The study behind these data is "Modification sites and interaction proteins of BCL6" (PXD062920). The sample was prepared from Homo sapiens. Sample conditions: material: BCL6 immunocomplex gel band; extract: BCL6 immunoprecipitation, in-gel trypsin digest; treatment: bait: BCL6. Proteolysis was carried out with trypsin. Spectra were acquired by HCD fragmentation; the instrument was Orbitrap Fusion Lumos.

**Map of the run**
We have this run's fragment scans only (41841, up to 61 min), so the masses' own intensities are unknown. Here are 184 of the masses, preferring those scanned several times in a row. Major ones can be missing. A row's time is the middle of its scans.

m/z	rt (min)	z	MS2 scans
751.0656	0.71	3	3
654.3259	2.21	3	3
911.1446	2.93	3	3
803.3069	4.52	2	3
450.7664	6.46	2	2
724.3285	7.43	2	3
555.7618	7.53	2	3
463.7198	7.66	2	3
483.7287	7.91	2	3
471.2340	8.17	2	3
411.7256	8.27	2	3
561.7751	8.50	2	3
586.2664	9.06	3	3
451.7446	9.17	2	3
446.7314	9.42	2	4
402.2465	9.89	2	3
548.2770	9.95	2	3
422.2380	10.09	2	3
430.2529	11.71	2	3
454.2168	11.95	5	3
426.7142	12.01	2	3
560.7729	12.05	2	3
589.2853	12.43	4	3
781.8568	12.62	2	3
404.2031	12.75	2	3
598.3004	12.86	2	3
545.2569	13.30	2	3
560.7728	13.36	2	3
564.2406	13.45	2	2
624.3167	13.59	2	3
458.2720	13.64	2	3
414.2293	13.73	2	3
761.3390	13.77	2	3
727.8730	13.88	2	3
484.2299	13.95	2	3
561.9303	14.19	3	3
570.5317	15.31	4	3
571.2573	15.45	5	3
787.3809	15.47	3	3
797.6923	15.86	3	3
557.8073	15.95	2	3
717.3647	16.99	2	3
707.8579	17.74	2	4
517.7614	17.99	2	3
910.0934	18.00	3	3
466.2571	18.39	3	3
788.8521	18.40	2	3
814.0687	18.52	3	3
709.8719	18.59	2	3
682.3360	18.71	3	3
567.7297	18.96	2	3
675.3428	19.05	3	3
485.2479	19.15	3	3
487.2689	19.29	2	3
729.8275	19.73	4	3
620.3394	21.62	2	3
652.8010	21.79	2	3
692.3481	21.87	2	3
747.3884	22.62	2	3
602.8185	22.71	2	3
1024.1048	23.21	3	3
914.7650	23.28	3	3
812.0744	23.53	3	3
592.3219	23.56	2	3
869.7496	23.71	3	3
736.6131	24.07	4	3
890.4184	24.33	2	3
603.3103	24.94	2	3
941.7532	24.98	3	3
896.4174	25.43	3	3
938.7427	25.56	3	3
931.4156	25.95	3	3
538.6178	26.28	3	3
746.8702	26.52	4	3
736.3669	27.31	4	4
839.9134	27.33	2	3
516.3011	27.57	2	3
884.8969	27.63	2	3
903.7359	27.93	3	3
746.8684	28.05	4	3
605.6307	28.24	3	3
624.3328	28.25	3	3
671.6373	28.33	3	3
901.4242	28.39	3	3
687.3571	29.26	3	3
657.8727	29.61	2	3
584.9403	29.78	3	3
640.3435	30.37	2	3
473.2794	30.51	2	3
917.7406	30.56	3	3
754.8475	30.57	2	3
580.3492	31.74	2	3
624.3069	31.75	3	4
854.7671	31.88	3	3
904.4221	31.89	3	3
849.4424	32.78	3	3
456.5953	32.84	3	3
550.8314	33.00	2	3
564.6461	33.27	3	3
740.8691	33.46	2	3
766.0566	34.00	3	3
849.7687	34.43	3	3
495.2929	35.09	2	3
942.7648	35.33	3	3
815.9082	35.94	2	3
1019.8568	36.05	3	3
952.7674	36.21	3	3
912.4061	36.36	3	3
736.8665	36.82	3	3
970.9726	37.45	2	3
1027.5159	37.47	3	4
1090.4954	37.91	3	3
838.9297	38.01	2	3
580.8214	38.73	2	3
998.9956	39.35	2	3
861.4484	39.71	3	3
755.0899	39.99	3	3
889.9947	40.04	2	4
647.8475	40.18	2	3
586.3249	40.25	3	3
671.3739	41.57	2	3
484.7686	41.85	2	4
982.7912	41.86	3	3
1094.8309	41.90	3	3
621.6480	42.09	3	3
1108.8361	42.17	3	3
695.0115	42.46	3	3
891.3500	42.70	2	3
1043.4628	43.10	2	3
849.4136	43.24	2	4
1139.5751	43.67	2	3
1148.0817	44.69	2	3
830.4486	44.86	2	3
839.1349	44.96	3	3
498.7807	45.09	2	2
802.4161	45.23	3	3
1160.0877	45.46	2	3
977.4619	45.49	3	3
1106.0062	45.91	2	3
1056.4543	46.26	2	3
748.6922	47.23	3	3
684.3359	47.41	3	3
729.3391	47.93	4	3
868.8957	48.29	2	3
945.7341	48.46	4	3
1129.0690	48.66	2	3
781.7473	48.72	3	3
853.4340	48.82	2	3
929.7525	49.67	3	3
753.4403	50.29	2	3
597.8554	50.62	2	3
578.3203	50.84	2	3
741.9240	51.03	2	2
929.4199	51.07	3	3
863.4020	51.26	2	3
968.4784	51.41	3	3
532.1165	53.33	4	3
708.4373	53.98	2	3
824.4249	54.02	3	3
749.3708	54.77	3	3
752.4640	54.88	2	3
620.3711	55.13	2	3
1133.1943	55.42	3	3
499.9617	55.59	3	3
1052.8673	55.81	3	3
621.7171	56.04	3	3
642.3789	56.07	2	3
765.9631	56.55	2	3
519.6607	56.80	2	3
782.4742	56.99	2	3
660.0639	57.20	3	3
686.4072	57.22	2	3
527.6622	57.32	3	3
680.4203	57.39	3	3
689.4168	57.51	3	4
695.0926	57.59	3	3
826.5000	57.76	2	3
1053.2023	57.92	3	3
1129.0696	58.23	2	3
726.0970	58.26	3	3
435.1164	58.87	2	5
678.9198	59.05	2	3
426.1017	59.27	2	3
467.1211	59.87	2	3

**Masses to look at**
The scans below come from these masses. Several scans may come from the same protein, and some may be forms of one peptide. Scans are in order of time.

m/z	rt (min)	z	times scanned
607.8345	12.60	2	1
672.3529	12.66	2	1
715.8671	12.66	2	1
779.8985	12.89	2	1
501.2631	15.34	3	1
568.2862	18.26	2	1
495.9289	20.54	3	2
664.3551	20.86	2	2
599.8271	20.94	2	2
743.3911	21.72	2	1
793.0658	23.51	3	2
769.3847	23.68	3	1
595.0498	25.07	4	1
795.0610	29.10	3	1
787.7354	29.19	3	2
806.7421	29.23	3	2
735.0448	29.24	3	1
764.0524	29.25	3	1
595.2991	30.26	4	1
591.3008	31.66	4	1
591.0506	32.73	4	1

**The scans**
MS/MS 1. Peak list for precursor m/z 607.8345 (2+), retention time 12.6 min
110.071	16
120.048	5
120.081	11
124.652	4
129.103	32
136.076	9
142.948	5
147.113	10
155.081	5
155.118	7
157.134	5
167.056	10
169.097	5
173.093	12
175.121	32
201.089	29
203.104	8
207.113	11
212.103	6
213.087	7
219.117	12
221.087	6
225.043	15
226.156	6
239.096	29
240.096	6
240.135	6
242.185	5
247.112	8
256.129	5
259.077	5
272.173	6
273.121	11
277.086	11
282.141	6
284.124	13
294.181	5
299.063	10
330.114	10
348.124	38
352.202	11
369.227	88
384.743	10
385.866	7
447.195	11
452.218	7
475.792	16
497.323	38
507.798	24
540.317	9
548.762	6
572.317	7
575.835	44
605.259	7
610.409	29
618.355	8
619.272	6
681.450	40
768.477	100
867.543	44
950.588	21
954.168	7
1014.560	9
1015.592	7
What each peak is:
ion	m/z
a2	173.093
y1	175.121
b2	201.089
int(M(ox)V-28)	219.117
int(KP)	226.156
int(M(ox)V)	247.112
int(EM(ox)-18)	259.077
y2	272.173
int(EM(ox))	277.086
b3-64	284.124
b3-18	330.114
b3	348.124
y3-17	352.202
y3	369.227
y7(2+)	384.743
b4	447.195
y9-64(2+)	475.792
y4	497.323
y9(2+)	507.798
y10-64(2+)	540.317
y10(2+)	572.317
prec-64(2+)	575.835
b6	605.259
y5	610.409
y6	681.450
y7	768.477
y8	867.543
y9-64	950.588
Top candidate: AEM(ox)VSAIKPPR
Chance of being right: 99%
From: B-cell lymphoma 6 protein (BCL6, P41182)

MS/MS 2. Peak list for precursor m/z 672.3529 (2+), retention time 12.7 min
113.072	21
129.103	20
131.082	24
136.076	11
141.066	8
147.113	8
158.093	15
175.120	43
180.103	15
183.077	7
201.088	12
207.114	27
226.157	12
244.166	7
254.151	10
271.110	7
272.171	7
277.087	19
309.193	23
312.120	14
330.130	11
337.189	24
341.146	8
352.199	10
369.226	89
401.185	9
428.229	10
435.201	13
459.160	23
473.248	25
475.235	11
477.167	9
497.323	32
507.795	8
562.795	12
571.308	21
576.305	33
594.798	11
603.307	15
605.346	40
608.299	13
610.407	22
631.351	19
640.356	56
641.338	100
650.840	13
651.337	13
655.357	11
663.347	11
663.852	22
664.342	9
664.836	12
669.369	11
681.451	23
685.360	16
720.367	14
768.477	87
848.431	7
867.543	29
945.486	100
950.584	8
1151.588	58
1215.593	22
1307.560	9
Against scan 1, this peptide measures about 129.04 Da heavier. Recurring here: that scan's y2, y3, y4, y5, y6, y7, y8 and y9(2+). Moved by the same mass: that scan's b2 to 330.130 (b3 here), b3 to 477.167 (b4 here).
What each peak is:
ion	m/z
y1-17	158.093
y1	175.120
b2-18	183.077
b2	201.088
y2	272.171
b3-18	312.120
b3	330.130
y3-17	352.199
y3	369.226
b4-18	459.160
b4	477.167
y4	497.323
y9(2+)	507.795
y5	610.407
prec-64(2+)	640.356
prec-18(2+)	663.347
y6	681.451
y7	768.477
y8	867.543
y9-64	950.584
b11-18	1151.588
Top candidate: EAEM(ox)VSAIKPPR
Chance of being right: 99%
From: B-cell lymphoma 6 protein (BCL6, P41182)

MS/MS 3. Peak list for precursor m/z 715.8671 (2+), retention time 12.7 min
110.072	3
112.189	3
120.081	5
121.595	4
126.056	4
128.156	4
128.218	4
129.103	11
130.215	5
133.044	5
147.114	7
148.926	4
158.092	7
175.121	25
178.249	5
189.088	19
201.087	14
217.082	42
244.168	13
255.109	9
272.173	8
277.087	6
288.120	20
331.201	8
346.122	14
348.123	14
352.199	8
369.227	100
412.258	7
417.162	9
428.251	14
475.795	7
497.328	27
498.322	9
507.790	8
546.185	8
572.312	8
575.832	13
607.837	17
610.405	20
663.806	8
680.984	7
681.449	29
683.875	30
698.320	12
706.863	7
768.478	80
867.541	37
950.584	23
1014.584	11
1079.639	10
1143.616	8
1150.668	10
Compared with scan 2, the neutral mass is about 87.03 Da heavier. Shared peaks include that scan's y2, y3, y4, y5, y6, y7, y8 and y9(2+). Moved by the same mass: scan 2's b2 to 288.120 (b3 here), b3 to 417.162 (b4 here).
What each peak is:
ion	m/z
y1-17	158.092
y1	175.121
a2	189.088
int(EA)	201.087
b2	217.082
y2	272.173
int(EM(ox))	277.087
b3	288.120
int(AEM(ox))	348.123
y3-17	352.199
y3	369.227
b4	417.162
y9-64(2+)	475.795
y4	497.328
y9(2+)	507.790
b5-18	546.185
y10(2+)	572.312
y11-64(2+)	575.832
y11(2+)	607.837
y5	610.405
y6	681.449
prec-64(2+)	683.875
prec-18(2+)	706.863
y7	768.478
y8	867.541
y9-64	950.584
y9	1014.584
y10	1143.616
y11-64	1150.668
Top candidate: SEAEM(ox)VSAIKPPR
Chance of being right: 99%
From: B-cell lymphoma 6 protein (BCL6, P41182)

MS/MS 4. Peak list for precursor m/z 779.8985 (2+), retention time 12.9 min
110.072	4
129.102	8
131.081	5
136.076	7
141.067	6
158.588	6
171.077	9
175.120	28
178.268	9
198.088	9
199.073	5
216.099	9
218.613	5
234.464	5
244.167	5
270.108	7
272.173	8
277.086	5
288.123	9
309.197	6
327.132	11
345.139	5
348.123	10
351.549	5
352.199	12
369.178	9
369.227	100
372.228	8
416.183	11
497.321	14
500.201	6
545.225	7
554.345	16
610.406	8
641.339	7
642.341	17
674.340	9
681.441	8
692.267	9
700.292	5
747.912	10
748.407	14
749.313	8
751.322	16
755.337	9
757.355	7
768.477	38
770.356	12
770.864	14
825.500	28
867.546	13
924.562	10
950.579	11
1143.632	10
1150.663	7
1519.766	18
Compared with scan 3, this peptide measures about 128.06 Da heavier. Shared peaks include scan 3's y2, y3, y4, y5, y6, y7, y8 and y10. Moved by the same mass: that scan's b2 to 345.139 (b3 here), b3 to 416.183 (b4 here), b4 to 545.225 (b5 here).
What each peak is:
ion	m/z
y1	175.120
b2-18	198.088
b2	216.099
int(SEA-18)	270.108
y2	272.173
int(EM(ox))	277.086
int(SEA)	288.123
b3-18	327.132
b3	345.139
int(AEM(ox))	348.123
y3-17	352.199
y3	369.227
b4	416.183
y4	497.321
b5	545.225
y5	610.406
y6	681.441
b6	692.267
y7	768.477
y8	867.546
y9-64	950.579
y10	1143.632
y11-64	1150.663
Top candidate: (cam)-ASEAEM(ox)VSAIKPPR
Chance of being right: 75%
Other contenders: something else (confidence 25%)
From: B-cell lymphoma 6 protein (BCL6, P41182), if the peptide is right

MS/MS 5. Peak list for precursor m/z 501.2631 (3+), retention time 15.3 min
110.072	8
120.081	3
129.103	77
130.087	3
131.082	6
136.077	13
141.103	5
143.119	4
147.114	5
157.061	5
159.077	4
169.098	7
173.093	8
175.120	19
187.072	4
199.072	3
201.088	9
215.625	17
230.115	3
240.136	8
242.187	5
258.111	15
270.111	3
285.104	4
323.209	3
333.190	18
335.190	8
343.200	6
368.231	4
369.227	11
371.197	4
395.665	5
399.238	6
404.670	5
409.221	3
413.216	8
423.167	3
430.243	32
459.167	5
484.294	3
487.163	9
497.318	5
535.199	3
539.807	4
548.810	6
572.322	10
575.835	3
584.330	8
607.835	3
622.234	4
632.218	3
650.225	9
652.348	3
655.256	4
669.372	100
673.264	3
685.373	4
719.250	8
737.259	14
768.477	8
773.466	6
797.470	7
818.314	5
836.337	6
Against scan 3, the neutral mass is about 71.05 Da heavier. Shared peaks include that scan's y1, y3, y4, y7, y10(2+) and y11(2+).
What each peak is:
ion	m/z
a2	131.082
b2	159.077
y1	175.120
b3-18	270.111
y3	369.227
y4	497.318
y10(2+)	572.322
y11-64(2+)	575.835
y11(2+)	607.835
y7	768.477
Top candidate: ASEAEM(ox)VSAIKPPR
Chance of being right: 90%
From: B-cell lymphoma 6 protein (BCL6, P41182)

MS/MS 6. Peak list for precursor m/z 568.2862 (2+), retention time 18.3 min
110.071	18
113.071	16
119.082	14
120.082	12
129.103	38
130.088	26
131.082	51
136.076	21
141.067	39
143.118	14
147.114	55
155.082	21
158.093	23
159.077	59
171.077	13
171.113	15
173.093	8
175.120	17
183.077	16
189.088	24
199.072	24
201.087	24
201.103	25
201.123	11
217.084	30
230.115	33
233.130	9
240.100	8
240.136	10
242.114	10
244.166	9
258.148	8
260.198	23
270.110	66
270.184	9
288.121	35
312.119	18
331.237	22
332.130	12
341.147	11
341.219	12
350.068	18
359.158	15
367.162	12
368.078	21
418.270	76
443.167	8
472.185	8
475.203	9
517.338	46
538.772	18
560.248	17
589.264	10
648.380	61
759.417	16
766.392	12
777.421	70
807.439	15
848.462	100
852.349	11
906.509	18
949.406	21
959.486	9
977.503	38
What each peak is:
ion	m/z
y1-18	129.103
y1-17	130.088
a2	131.082
b2-18	141.067
y1	147.114
b2	159.077
int(EA-28)	173.093
int(EA-18)	183.077
int(SE-28)	189.088
int(SE-18)	199.072
int(EA)	201.087
int(SE)	217.084
int(VSA-18)	240.136
int(VSA)	258.148
y2	260.198
b3-18	270.110
b3	288.121
y3	331.237
int(AEM)	332.130
b4-18	341.147
b4	359.158
y4	418.270
y5	517.338
y6	648.380
y7-18	759.417
y7	777.421
y8	848.462
y9-18	959.486
y9	977.503
Top candidate: ASEAEMVSAIK
Chance of being right: 99%
From: B-cell lymphoma 6 protein (BCL6, P41182)

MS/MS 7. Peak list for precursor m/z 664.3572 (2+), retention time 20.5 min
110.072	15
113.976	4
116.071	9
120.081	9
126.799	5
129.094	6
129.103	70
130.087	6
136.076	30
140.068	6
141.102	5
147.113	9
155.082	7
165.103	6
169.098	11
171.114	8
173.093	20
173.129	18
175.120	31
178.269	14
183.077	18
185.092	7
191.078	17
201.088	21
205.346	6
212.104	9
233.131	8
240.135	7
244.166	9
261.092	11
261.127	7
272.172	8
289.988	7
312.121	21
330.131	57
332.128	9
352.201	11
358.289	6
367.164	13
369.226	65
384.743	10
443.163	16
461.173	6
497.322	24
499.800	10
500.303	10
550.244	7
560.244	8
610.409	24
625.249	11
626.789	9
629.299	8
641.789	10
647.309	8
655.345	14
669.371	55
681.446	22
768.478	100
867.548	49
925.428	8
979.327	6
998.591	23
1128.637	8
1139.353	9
Relative to scan 2, the neutral mass is about 15.99 Da lighter. The peaks in common include that scan's y1, y2, y3, y4, y5, y6, y7 and y8. Moved by the same mass, divided by the ion's charge: that scan's b4 to 461.173, y9(2+) to 499.800.
What each peak is:
ion	m/z
a2	173.093
y1	175.120
b2-18	183.077
b2	201.088
int(EM)	261.092
y2	272.172
b3-18	312.121
b3	330.131
int(AEM)	332.128
y3-17	352.201
y3	369.226
y7(2+)	384.743
b4-18	443.163
b4	461.173
y4	497.322
y9(2+)	499.800
y9(2+)+i	500.303
b5	560.244
y5	610.409
prec-18(2+)	655.345
y6	681.446
y7	768.478
y8	867.548
y9	998.591
Top candidate: EAEMVSAIKPPR
Chance of being right: 99%
From: B-cell lymphoma 6 protein (BCL6, P41182)

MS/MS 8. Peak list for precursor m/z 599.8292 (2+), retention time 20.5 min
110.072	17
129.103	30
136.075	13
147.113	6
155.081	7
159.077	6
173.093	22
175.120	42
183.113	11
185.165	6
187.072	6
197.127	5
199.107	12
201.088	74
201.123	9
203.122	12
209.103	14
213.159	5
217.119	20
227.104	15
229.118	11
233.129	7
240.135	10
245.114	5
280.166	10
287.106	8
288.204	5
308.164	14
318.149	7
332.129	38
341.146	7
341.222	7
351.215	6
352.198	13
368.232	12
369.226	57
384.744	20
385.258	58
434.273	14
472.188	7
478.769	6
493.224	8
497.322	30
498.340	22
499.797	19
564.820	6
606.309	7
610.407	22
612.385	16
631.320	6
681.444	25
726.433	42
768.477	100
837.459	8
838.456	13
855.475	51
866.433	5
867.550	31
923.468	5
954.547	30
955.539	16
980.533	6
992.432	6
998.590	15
Against scan 1, the neutral mass is about 16.01 Da lighter. The peaks in common include that scan's y1, y3, y4, y5, y6, y7, y7(2+) and y8. Shifted by that mass, divided by the ion's charge: scan 1's y9(2+) to 499.797.
What each peak is:
ion	m/z
int(SA)	159.077
a2	173.093
y1	175.120
b2	201.088
int(MVS)	318.149
b3	332.129
y6(2+)	341.222
y3-18	351.215
y3-17	352.198
y3	369.226
y7(2+)	384.744
y8(2+)	434.273
y4	497.322
y9(2+)	499.797
y5	610.407
y6	681.444
y7	768.477
y8	867.550
y9	998.590
Top candidate: AEMVSAIKPPR
Chance of being right: 90%
From: B-cell lymphoma 6 protein (BCL6, P41182)

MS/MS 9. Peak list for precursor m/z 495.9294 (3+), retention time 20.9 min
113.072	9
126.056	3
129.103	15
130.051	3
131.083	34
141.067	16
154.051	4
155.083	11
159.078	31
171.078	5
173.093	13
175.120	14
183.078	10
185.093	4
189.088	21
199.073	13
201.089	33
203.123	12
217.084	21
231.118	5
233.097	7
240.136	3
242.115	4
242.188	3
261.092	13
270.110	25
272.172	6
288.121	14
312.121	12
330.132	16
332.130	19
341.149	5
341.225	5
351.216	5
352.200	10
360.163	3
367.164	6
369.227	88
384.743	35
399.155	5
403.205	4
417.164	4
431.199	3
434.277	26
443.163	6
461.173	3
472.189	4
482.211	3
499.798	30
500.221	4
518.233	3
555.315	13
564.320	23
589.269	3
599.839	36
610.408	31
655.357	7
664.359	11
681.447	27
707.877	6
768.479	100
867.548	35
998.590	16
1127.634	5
Relative to scan 5, this peptide measures about 16.00 Da lighter. Shared peaks include scan 5's b2, y1, y3 and y7. Shifted by that mass, divided by the ion's charge: that scan's y10(2+) to 564.320, y11(2+) to 599.839.
What each peak is:
ion	m/z
a2	131.083
b2-18	141.067
b2	159.078
int(EA-28)	173.093
y1	175.120
int(EA-18)	183.078
int(SE-28)	189.088
int(SE-18)	199.073
int(EA)	201.089
int(MV-28)	203.123
int(SE)	217.084
int(MV)	231.118
int(EM-28)	233.097
int(IK)	242.188
int(EM)	261.092
b3-18	270.110
y2	272.172
b3	288.121
int(EAE-18)	312.121
int(EAE)	330.132
int(AEM)	332.130
b4-18	341.149
y6(2+)	341.225
y3-18	351.216
y3-17	352.200
int(EMV)	360.163
y3	369.227
y7(2+)	384.743
int(SEAE)	417.164
int(AEMV)	431.199
y8(2+)	434.277
int(EAEM)	461.173
y9(2+)	499.798
y10-18(2+)	555.315
y10(2+)	564.320
y11(2+)	599.839
y5	610.408
y12-18(2+)	655.357
y12(2+)	664.359
y6	681.447
y13(2+)	707.877
y7	768.479
y8	867.548
y9	998.590
y10	1127.634
Top candidate: ASEAEMVSAIKPPR
Chance of being right: 99%
From: B-cell lymphoma 6 protein (BCL6, P41182)

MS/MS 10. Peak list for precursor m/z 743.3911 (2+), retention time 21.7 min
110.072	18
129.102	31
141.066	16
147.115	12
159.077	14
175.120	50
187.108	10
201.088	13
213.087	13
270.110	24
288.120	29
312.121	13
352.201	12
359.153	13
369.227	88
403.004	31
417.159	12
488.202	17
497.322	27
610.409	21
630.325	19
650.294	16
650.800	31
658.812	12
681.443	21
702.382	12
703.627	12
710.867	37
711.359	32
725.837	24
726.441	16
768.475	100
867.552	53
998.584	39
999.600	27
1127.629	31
The same neutral mass as scan 9, in a different charge state. Shared peaks include scan 9's y1, y3, y5, y6, y7, y8, y9 and y10.
What each peak is:
ion	m/z
b2-18	141.066
b2	159.077
y1	175.120
int(VS)	187.108
int(EA)	201.088
b3-18	270.110
b3	288.120
y3-17	352.201
b4	359.153
y3	369.227
b5	488.202
y4	497.322
y5	610.409
y6	681.443
y7	768.475
y8	867.552
y9	998.584
y10	1127.629
Top candidate: ASEAEMVSAIKPPR
Chance of being right: 99%
From: B-cell lymphoma 6 protein (BCL6, P41182)

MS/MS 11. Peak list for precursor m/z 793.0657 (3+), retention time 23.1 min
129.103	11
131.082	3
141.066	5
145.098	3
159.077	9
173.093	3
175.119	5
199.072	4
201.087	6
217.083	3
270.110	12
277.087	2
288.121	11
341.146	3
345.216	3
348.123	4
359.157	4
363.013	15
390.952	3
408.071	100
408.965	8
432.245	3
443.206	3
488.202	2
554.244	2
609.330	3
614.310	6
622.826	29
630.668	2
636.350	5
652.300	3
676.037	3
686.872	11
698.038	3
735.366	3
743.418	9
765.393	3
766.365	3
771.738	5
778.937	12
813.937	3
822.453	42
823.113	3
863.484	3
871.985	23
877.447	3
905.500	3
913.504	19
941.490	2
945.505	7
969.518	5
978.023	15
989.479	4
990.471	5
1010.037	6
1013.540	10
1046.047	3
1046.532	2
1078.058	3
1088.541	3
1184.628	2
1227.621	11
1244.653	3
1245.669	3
Relative to scan 5, the neutral mass is about 875.41 Da heavier. Shared peaks include scan 5's b2 and y1. Moved by the same mass: scan 5's y3 to 1244.653 (y10 here).
What each peak is:
ion	m/z
a2	131.082
b2-18	141.066
b2	159.077
int(EA-28)	173.093
y1	175.119
int(SE-18)	199.072
int(EA)	201.087
int(SE)	217.083
b3-18	270.110
int(EM(ox))	277.087
b3	288.121
b4-18	341.146
int(AEM(ox))	348.123
b4	359.157
b5	488.202
y10-17(2+)	614.310
y10(2+)	622.826
y5	636.350
y11(2+)	686.872
y12(2+)	743.418
y6	765.393
prec-64(3+)	771.738
y13(2+)	778.937
y14-17(2+)	813.937
y14(2+)	822.453
y15(2+)	871.985
y16-64(2+)	913.504
y16(2+)	945.505
y10-17	1227.621
y10	1244.653
Top candidate: ASEAEM(ox)VSAIKPPREEFLNSR
Chance of being right: 99%
From: B-cell lymphoma 6 protein (BCL6, P41182)

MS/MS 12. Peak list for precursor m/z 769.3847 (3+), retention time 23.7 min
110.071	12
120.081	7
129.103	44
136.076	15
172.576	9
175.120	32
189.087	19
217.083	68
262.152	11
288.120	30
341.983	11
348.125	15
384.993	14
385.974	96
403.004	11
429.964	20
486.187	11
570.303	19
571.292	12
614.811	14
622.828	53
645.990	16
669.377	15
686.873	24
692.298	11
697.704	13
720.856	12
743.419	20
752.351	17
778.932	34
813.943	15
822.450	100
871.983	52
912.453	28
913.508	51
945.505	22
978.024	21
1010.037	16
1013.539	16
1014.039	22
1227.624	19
Compared with scan 11, the neutral mass is about 71.04 Da lighter. Shared peaks include scan 11's y1, y10(2+), y11(2+), y12(2+), y13(2+), y14(2+), y15(2+) and y16(2+). Moved by the same mass: that scan's b3 to 217.083 (b2 here), b4 to 288.120 (b3 here).
What each peak is:
ion	m/z
Imm-F	120.081
y1	175.120
a2	189.087
b2	217.083
y2	262.152
b3	288.120
int(AEM(ox))	348.125
y10(2+)	622.828
y11(2+)	686.873
y12(2+)	743.419
y13(2+)	778.932
y14-17(2+)	813.943
y14(2+)	822.450
y15(2+)	871.983
y16-64(2+)	913.508
y16(2+)	945.505
y10-17	1227.624
Top candidate: SEAEM(ox)VSAIKPPREEFLNSR
Chance of being right: 99%
From: B-cell lymphoma 6 protein (BCL6, P41182)

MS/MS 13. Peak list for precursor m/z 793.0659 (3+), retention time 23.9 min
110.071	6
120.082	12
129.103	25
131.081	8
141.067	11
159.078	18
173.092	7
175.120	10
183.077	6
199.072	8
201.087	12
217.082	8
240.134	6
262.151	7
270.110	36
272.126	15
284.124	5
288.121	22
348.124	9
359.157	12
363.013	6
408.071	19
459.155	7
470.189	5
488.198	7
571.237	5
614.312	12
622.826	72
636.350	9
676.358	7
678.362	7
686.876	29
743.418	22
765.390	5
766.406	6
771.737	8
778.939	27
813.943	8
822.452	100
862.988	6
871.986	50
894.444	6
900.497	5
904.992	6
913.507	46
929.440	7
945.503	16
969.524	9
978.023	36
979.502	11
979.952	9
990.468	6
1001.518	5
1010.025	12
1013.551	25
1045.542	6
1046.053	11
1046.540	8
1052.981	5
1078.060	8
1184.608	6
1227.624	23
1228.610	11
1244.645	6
The same precursor as scan 11. Shared peaks include that scan's y10, y10(2+), y11(2+), y12(2+), y13(2+), y14(2+), y15(2+) and y16(2+).
What each peak is:
ion	m/z
Imm-F	120.082
a2	131.081
b2-18	141.067
b2	159.078
int(EA-28)	173.092
y1	175.120
int(EA-18)	183.077
int(SE-18)	199.072
int(EA)	201.087
int(SE)	217.082
y2	262.151
b3-18	270.110
b3	288.121
int(AEM(ox))	348.124
b4	359.157
b5-18	470.189
b5	488.198
b6-64	571.237
y10-17(2+)	614.312
y10(2+)	622.826
y5	636.350
y11-17(2+)	678.362
y11(2+)	686.876
y12(2+)	743.418
y6	765.390
prec-64(3+)	771.737
y13(2+)	778.939
y14-17(2+)	813.943
y14(2+)	822.452
y15-18(2+)	862.988
y15(2+)	871.986
y7	894.444
y16-64(2+)	913.507
y16(2+)	945.503
y17-64(2+)	978.023
b18(2+)	1001.518
y17(2+)	1010.025
y18-64(2+)	1013.551
y18(2+)	1045.542
y10-17	1227.624
y10	1244.645
Top candidate: ASEAEM(ox)VSAIKPPREEFLNSR
Chance of being right: 99%
From: B-cell lymphoma 6 protein (BCL6, P41182)

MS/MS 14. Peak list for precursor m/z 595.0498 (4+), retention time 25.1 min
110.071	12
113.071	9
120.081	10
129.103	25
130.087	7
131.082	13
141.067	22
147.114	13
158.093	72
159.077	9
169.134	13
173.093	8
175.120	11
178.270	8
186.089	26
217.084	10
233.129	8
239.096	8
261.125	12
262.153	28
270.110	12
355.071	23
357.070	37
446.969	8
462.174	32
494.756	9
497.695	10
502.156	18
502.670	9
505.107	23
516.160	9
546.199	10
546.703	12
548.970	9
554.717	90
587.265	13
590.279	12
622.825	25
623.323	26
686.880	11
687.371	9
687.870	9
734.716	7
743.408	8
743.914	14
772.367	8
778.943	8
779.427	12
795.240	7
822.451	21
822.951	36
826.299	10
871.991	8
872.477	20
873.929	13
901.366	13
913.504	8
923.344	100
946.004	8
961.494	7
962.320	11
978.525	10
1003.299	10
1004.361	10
The same neutral mass as scan 11, in a different charge state, but 2 min later. Recurring here: scan 11's b2, y1, y10(2+), y11(2+), y12(2+), y13(2+), y14(2+) and y15(2+).
What each peak is:
ion	m/z
Imm-F	120.081
a2	131.082
b2-18	141.067
y1-17	158.093
b2	159.077
y1	175.120
y2	262.153
b3-18	270.110
y10(2+)	622.825
y10(2+)+i	623.323
y11(2+)	686.880
y12(2+)	743.408
y12(2+)+i	743.914
y13(2+)	778.943
y14(2+)	822.451
y14(2+)+i	822.951
y15(2+)	871.991
Top candidate: ASEAEM(ox)VSAIKPPREEFLNSR
Chance of being right: 90%
From: B-cell lymphoma 6 protein (BCL6, P41182)

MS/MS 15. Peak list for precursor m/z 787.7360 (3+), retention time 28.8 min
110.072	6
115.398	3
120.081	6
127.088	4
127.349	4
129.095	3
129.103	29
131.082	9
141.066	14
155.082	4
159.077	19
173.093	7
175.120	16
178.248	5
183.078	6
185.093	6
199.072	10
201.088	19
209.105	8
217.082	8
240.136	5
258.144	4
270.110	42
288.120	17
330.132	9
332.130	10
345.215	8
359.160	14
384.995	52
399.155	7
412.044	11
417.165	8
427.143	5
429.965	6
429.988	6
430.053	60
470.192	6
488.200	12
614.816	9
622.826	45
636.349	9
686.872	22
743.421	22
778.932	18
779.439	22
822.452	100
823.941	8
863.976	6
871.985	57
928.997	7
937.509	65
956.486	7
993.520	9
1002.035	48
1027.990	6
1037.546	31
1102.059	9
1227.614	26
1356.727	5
Against scan 14, the neutral mass is about 15.98 Da lighter. The peaks in common include that scan's b2, y1, y10(2+), y11(2+), y12(2+), y13(2+), y14(2+) and y15(2+).
What each peak is:
ion	m/z
Imm-F	120.081
a2	131.082
b2-18	141.066
b2	159.077
int(EA-28)	173.093
y1	175.120
int(EA-18)	183.078
int(SE-18)	199.072
int(EA)	201.088
int(SE)	217.082
int(VSA-18)	240.136
int(VSA)	258.144
b3-18	270.110
b3	288.120
int(EAE)	330.132
int(AEM)	332.130
b4	359.160
int(SEAE)	417.165
b5-18	470.192
b5	488.200
y10(2+)	622.826
y5	636.349
y11(2+)	686.872
y12(2+)	743.421
y13(2+)	778.932
y13(2+)+i	779.439
y14(2+)	822.452
y15(2+)	871.985
y16-17(2+)	928.997
y16(2+)	937.509
b18(2+)	993.520
y17(2+)	1002.035
y18(2+)	1037.546
y19(2+)	1102.059
y10-17	1227.614
Top candidate: ASEAEMVSAIKPPREEFLNSR
Chance of being right: 99%
From: B-cell lymphoma 6 protein (BCL6, P41182)

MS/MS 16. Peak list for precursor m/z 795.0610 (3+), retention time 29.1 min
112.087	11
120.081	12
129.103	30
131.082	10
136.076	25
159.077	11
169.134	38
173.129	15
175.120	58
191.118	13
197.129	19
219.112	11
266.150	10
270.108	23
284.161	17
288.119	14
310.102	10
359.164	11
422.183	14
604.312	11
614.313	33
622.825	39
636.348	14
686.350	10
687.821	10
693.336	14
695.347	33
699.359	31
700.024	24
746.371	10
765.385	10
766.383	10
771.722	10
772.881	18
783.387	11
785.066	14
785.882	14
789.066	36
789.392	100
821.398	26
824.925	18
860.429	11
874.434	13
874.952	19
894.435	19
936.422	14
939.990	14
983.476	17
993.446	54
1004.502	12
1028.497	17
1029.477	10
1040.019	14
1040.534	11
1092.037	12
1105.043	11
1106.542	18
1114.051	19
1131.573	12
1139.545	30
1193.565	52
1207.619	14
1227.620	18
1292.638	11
What each peak is:
ion	m/z
Imm-R-17	112.087
Imm-F	120.081
a2	131.082
b2	159.077
y1	175.120
b3	310.102
y3-17	359.164
y10-17(2+)	614.313
y10(2+)	622.825
y5	636.348
y6	765.385
prec-18(3+)	789.066
prec-17(3+)	789.392
b16(2+)	874.434
y7	894.435
b10-18	993.446
b18(2+)	1004.502
b20(2+)	1105.043
b11	1139.545
y10-17	1227.620
Top candidate: ASEAEMVSAIKPPREEFLNSR with a sodium ion in place of a proton (+21.982 Da) (unlocalised)
Chance of being right: 40%
Other contenders: something else (confidence 60%)
From: B-cell lymphoma 6 protein (BCL6, P41182), if the peptide is right

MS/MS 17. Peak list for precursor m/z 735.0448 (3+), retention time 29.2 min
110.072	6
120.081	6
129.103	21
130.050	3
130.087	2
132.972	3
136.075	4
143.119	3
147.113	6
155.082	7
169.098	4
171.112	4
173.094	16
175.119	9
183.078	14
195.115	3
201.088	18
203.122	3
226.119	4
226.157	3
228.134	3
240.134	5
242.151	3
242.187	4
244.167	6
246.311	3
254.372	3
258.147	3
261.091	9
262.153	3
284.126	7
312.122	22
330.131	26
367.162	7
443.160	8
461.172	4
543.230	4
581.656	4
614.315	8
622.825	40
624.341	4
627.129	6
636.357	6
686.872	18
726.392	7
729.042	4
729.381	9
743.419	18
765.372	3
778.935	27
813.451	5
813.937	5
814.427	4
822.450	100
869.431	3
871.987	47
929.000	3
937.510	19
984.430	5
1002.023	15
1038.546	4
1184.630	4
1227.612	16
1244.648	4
Compared with scan 15, this peptide measures about 158.07 Da lighter. The peaks in common include scan 15's y10(2+), y11(2+), y12(2+), y13(2+), y14(2+), y15(2+), y16(2+) and y17(2+). Shifted by that mass: scan 15's b4 to 201.088 (b2 here), b5 to 330.131 (b3 here).
What each peak is:
ion	m/z
Imm-F	120.081
a2	173.094
y1	175.119
b2-18	183.078
int(PP)	195.115
b2	201.088
int(KP)	226.157
int(LN)	228.134
int(VSA-18)	240.134
int(IK)	242.187
int(VSA)	258.147
int(EM)	261.091
y2	262.153
b3-18	312.122
b3	330.131
b4-18	443.160
b4	461.172
y10-17(2+)	614.315
y10(2+)	622.825
y5	636.357
y11(2+)	686.872
prec-18(3+)	729.042
prec-17(3+)	729.381
y12(2+)	743.419
y13(2+)	778.935
y14-18(2+)	813.451
y14-17(2+)	813.937
y14(2+)	822.450
y15(2+)	871.987
y16-17(2+)	929.000
y16(2+)	937.510
y17(2+)	1002.023
b10-18	1038.546
y10-17	1227.612
y10	1244.648
Top candidate: EAEMVSAIKPPREEFLNSR
Chance of being right: 99%
From: B-cell lymphoma 6 protein (BCL6, P41182)

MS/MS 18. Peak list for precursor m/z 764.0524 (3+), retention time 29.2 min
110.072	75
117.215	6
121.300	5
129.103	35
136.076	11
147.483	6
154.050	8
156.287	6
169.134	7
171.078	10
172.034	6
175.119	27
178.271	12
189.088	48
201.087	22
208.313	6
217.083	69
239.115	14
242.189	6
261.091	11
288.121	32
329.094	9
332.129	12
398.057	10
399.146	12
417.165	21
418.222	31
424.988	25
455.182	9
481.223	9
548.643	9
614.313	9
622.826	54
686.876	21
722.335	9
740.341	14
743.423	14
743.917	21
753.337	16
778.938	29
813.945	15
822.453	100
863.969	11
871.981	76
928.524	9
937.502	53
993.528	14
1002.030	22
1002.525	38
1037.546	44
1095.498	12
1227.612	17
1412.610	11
Against scan 12, this peptide measures about 16.00 Da lighter. Recurring here: that scan's b3, y1, y10(2+), y11(2+), y12(2+), y13(2+), y14(2+) and y15(2+). Moved by the same mass, divided by the ion's charge: scan 12's y16(2+) to 937.502.
What each peak is:
ion	m/z
y1	175.119
a2	189.088
int(EA)	201.087
b2	217.083
int(IK)	242.189
int(EM)	261.091
b3	288.121
int(AEM)	332.129
b4	417.165
y10-17(2+)	614.313
y10(2+)	622.826
y11(2+)	686.876
y12(2+)	743.423
y13(2+)	778.938
y14-17(2+)	813.945
y14(2+)	822.453
y15(2+)	871.981
y16(2+)	937.502
y17(2+)	1002.030
y17(2+)+i	1002.525
y18(2+)	1037.546
y10-17	1227.612
Top candidate: SEAEMVSAIKPPREEFLNSR
Chance of being right: 99%
From: B-cell lymphoma 6 protein (BCL6, P41182)

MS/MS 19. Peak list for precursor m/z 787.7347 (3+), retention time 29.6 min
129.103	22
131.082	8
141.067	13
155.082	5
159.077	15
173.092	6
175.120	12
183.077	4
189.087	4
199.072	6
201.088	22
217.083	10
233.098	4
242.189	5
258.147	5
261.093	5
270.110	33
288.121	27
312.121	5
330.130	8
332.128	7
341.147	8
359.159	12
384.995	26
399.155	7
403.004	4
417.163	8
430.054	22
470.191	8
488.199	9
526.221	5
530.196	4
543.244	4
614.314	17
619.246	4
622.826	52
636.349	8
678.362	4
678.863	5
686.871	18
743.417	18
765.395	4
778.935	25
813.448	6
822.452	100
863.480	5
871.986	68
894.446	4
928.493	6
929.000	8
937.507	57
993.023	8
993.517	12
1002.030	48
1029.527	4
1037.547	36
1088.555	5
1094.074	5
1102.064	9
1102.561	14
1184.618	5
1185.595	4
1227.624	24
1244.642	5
Same precursor as scan 15. The peaks in common include that scan's y12(2+), y13(2+), y14(2+), y15(2+), y16(2+), y17(2+), y18(2+) and y19(2+).
What each peak is:
ion	m/z
a2	131.082
b2-18	141.067
b2	159.077
int(EA-28)	173.092
y1	175.120
int(EA-18)	183.077
int(SE-28)	189.087
int(SE-18)	199.072
int(EA)	201.088
int(SE)	217.083
int(EM-28)	233.098
int(IK)	242.189
int(VSA)	258.147
int(EM)	261.093
b3-18	270.110
b3	288.121
int(EAE-18)	312.121
int(EAE)	330.130
int(AEM)	332.128
b4-18	341.147
b4	359.159
int(SEAE)	417.163
b5-18	470.191
b5	488.199
y10-17(2+)	614.314
b6	619.246
y10(2+)	622.826
y5	636.349
y11-17(2+)	678.362
y11-17(2+)+i	678.863
y11(2+)	686.871
y12(2+)	743.417
y6	765.395
y13(2+)	778.935
y14-18(2+)	813.448
y14(2+)	822.452
y15-17(2+)	863.480
y15(2+)	871.986
y16-18(2+)	928.493
y16-17(2+)	929.000
y16(2+)	937.507
y17-18(2+)	993.023
b18(2+)	993.517
y17(2+)	1002.030
y18(2+)	1037.547
y19(2+)	1102.064
y19(2+)+i	1102.561
y10-17	1227.624
y10	1244.642
Top candidate: ASEAEMVSAIKPPREEFLNSR
Chance of being right: 99%
From: B-cell lymphoma 6 protein (BCL6, P41182)

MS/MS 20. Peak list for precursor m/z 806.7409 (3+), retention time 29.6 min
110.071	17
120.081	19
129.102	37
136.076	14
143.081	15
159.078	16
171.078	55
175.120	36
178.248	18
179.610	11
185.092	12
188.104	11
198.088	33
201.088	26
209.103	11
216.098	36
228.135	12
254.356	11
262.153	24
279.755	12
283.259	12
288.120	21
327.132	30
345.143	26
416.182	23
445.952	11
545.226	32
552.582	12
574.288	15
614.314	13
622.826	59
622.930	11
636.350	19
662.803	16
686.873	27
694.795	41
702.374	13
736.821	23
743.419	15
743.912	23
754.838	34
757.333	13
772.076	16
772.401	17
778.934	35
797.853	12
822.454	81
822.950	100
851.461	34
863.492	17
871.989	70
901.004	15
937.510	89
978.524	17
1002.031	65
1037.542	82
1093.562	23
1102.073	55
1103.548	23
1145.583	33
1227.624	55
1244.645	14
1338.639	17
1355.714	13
Compared with scan 15, this peptide measures about 57.01 Da heavier. The peaks in common include scan 15's y12(2+), y13(2+), y14(2+), y15(2+), y16(2+), y17(2+), y18(2+) and y19(2+). Moved by the same mass: that scan's b2 to 216.098, b3 to 345.143, b4 to 416.182, b5 to 545.226.
What each peak is:
ion	m/z
Imm-F	120.081
int(SA)	159.078
y1	175.120
a2	188.104
b2-18	198.088
int(EA)	201.088
b2	216.098
int(LN)	228.135
y2	262.153
int(SEA)	288.120
b3-18	327.132
b3	345.143
b4	416.182
b5	545.226
y10-17(2+)	614.314
y10(2+)	622.826
y5	636.350
y11(2+)	686.873
y12(2+)	743.419
b7-18	757.333
int(PREEFL)	772.401
y13(2+)	778.934
y14(2+)	822.454
y14(2+)+i	822.950
y15(2+)	871.989
y16(2+)	937.510
y17(2+)	1002.031
y18(2+)	1037.542
y19-17(2+)	1093.562
y19(2+)	1102.073
y20(2+)	1145.583
y10-17	1227.624
y10	1244.645
y11-17	1355.714
Top candidate: (cam)-ASEAEMVSAIKPPREEFLNSR
Chance of being right: 80%
Other contenders: something else (confidence 20%)
From: B-cell lymphoma 6 protein (BCL6, P41182), if the peptide is right

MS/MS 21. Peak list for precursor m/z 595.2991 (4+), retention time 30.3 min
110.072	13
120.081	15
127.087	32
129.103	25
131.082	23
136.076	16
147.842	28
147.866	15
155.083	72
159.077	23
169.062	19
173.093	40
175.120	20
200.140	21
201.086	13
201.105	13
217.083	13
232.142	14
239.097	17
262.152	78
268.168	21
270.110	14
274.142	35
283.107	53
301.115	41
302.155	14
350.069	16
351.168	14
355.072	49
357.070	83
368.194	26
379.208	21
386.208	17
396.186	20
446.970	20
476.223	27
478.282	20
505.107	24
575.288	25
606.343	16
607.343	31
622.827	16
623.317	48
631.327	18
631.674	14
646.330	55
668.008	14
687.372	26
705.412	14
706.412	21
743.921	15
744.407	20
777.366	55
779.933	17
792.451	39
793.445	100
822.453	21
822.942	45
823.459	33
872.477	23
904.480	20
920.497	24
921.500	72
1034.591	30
Against scan 13, the neutral mass is about 0.99 Da heavier. The peaks in common include that scan's b2, y1 and y2. Shifted by that mass, divided by the ion's charge: that scan's y10(2+) to 623.317, y11(2+) to 687.372, y14(2+) to 822.942, y15(2+) to 872.477.
What each peak is:
ion	m/z
Imm-F	120.081
a2	131.082
b2	159.077
y1	175.120
y2	262.152
b3-18	270.110
y10(2+)	623.317
b18(3+)	668.008
y11(2+)	687.372
y14(2+)	822.942
y15(2+)	872.477
Top candidate: ASEAEM(ox)VSAIKPPREEFLN(deam)SR
Chance of being right: 55%
Other contenders: something else (confidence 45%)
From: B-cell lymphoma 6 protein (BCL6, P41182), if the peptide is right

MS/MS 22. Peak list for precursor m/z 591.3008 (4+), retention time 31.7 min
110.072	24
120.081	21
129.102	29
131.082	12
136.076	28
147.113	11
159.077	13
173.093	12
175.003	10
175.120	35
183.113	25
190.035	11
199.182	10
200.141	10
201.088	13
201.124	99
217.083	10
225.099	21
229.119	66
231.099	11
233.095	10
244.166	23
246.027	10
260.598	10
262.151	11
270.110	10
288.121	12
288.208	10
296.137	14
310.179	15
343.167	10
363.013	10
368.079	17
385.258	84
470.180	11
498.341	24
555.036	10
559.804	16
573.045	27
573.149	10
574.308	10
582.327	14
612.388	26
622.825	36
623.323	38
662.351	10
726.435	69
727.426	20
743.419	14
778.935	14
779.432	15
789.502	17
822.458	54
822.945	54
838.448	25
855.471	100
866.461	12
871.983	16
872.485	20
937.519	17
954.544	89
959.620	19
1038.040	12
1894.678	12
What each peak is:
ion	m/z
Imm-F	120.081
a2	131.082
b2	159.077
y1	175.120
y2	262.151
b3-18	270.110
b3	288.121
b5-18	470.180
y10(2+)	622.825
y10(2+)+i	623.323
y12(2+)	743.419
y13(2+)	778.935
y13(2+)+i	779.432
y14(2+)	822.458
y15(2+)	871.983
y15(2+)+i	872.485
y16(2+)	937.519
Top candidate: ASEAEMVSAIKPPREEFLNSR with an M+1 precursor
Chance of being right: 99%
From: B-cell lymphoma 6 protein (BCL6, P41182)

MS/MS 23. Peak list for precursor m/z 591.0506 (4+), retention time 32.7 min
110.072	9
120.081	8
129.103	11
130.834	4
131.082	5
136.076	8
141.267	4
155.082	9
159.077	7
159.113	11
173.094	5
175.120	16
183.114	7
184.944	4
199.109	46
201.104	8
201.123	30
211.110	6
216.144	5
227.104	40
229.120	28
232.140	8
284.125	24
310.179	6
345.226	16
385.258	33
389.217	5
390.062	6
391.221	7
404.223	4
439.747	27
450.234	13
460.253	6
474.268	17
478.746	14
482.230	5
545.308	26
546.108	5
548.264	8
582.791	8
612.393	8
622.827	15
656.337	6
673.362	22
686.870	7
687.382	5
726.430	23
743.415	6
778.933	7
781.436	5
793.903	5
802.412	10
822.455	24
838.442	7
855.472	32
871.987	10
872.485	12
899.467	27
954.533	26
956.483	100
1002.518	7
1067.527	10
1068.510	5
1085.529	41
The same neutral mass as scan 19, in a different charge state, but 3 min later. The peaks in common include that scan's b2, y1, y10(2+), y11(2+), y12(2+), y13(2+), y14(2+) and y15(2+).
What each peak is:
ion	m/z
Imm-F	120.081
a2	131.082
b2	159.077
y1	175.120
y10(2+)	622.827
b13(2+)	656.337
y11(2+)	686.870
y12(2+)	743.415
y13(2+)	778.933
y14(2+)	822.455
y15(2+)	871.987
y15(2+)+i	872.485
b20-17(2+)	1085.529
Top candidate: ASEAEMVSAIKPPREEFLNSR
Chance of being right: 90%
From: B-cell lymphoma 6 protein (BCL6, P41182)

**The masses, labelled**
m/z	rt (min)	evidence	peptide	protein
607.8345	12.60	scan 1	AEM(ox)VSAIKPPR	BCL6
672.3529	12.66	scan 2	EAEM(ox)VSAIKPPR	BCL6
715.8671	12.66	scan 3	SEAEM(ox)VSAIKPPR	BCL6
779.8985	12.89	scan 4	(cam)-ASEAEM(ox)VSAIKPPR (uncertain)	BCL6, if the peptide is right
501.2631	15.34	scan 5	ASEAEM(ox)VSAIKPPR	BCL6
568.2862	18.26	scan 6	ASEAEMVSAIK	BCL6
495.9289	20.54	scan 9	ASEAEMVSAIKPPR	BCL6
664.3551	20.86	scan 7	EAEMVSAIKPPR	BCL6
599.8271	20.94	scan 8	AEMVSAIKPPR	BCL6
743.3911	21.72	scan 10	ASEAEMVSAIKPPR	BCL6
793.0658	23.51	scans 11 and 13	ASEAEM(ox)VSAIKPPREEFLNSR	BCL6
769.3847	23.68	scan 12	SEAEM(ox)VSAIKPPREEFLNSR	BCL6
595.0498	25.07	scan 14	ASEAEM(ox)VSAIKPPREEFLNSR	BCL6
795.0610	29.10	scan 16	ASEAEMVSAIKPPREEFLNSR and a sodium ion in place of a proton (+21.982 Da), position not fixed by the fragments (only a guess)	BCL6, if the peptide is right
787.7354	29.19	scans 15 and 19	ASEAEMVSAIKPPREEFLNSR	BCL6
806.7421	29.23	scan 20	(cam)-ASEAEMVSAIKPPREEFLNSR (uncertain)	BCL6, if the peptide is right
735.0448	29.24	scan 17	EAEMVSAIKPPREEFLNSR	BCL6
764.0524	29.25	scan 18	SEAEMVSAIKPPREEFLNSR	BCL6
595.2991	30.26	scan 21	ASEAEM(ox)VSAIKPPREEFLN(deam)SR (uncertain)	BCL6, if the peptide is right
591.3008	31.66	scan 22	ASEAEMVSAIKPPREEFLNSR with an M+1 precursor	BCL6
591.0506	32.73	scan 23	ASEAEMVSAIKPPREEFLNSR	BCL6

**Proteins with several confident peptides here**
- Scans 1, 2, 3, 5, 6, 7, 8, 9, 10, 11, 12, 13, 14, 15, 17, 18, 19, 22 and 23: 8 peptides of B-cell lymphoma 6 protein (BCL6, P41182). These scans cover residues 127-147 of its 706 residues. Scans 4, 16, 20 and 21 may belong here too.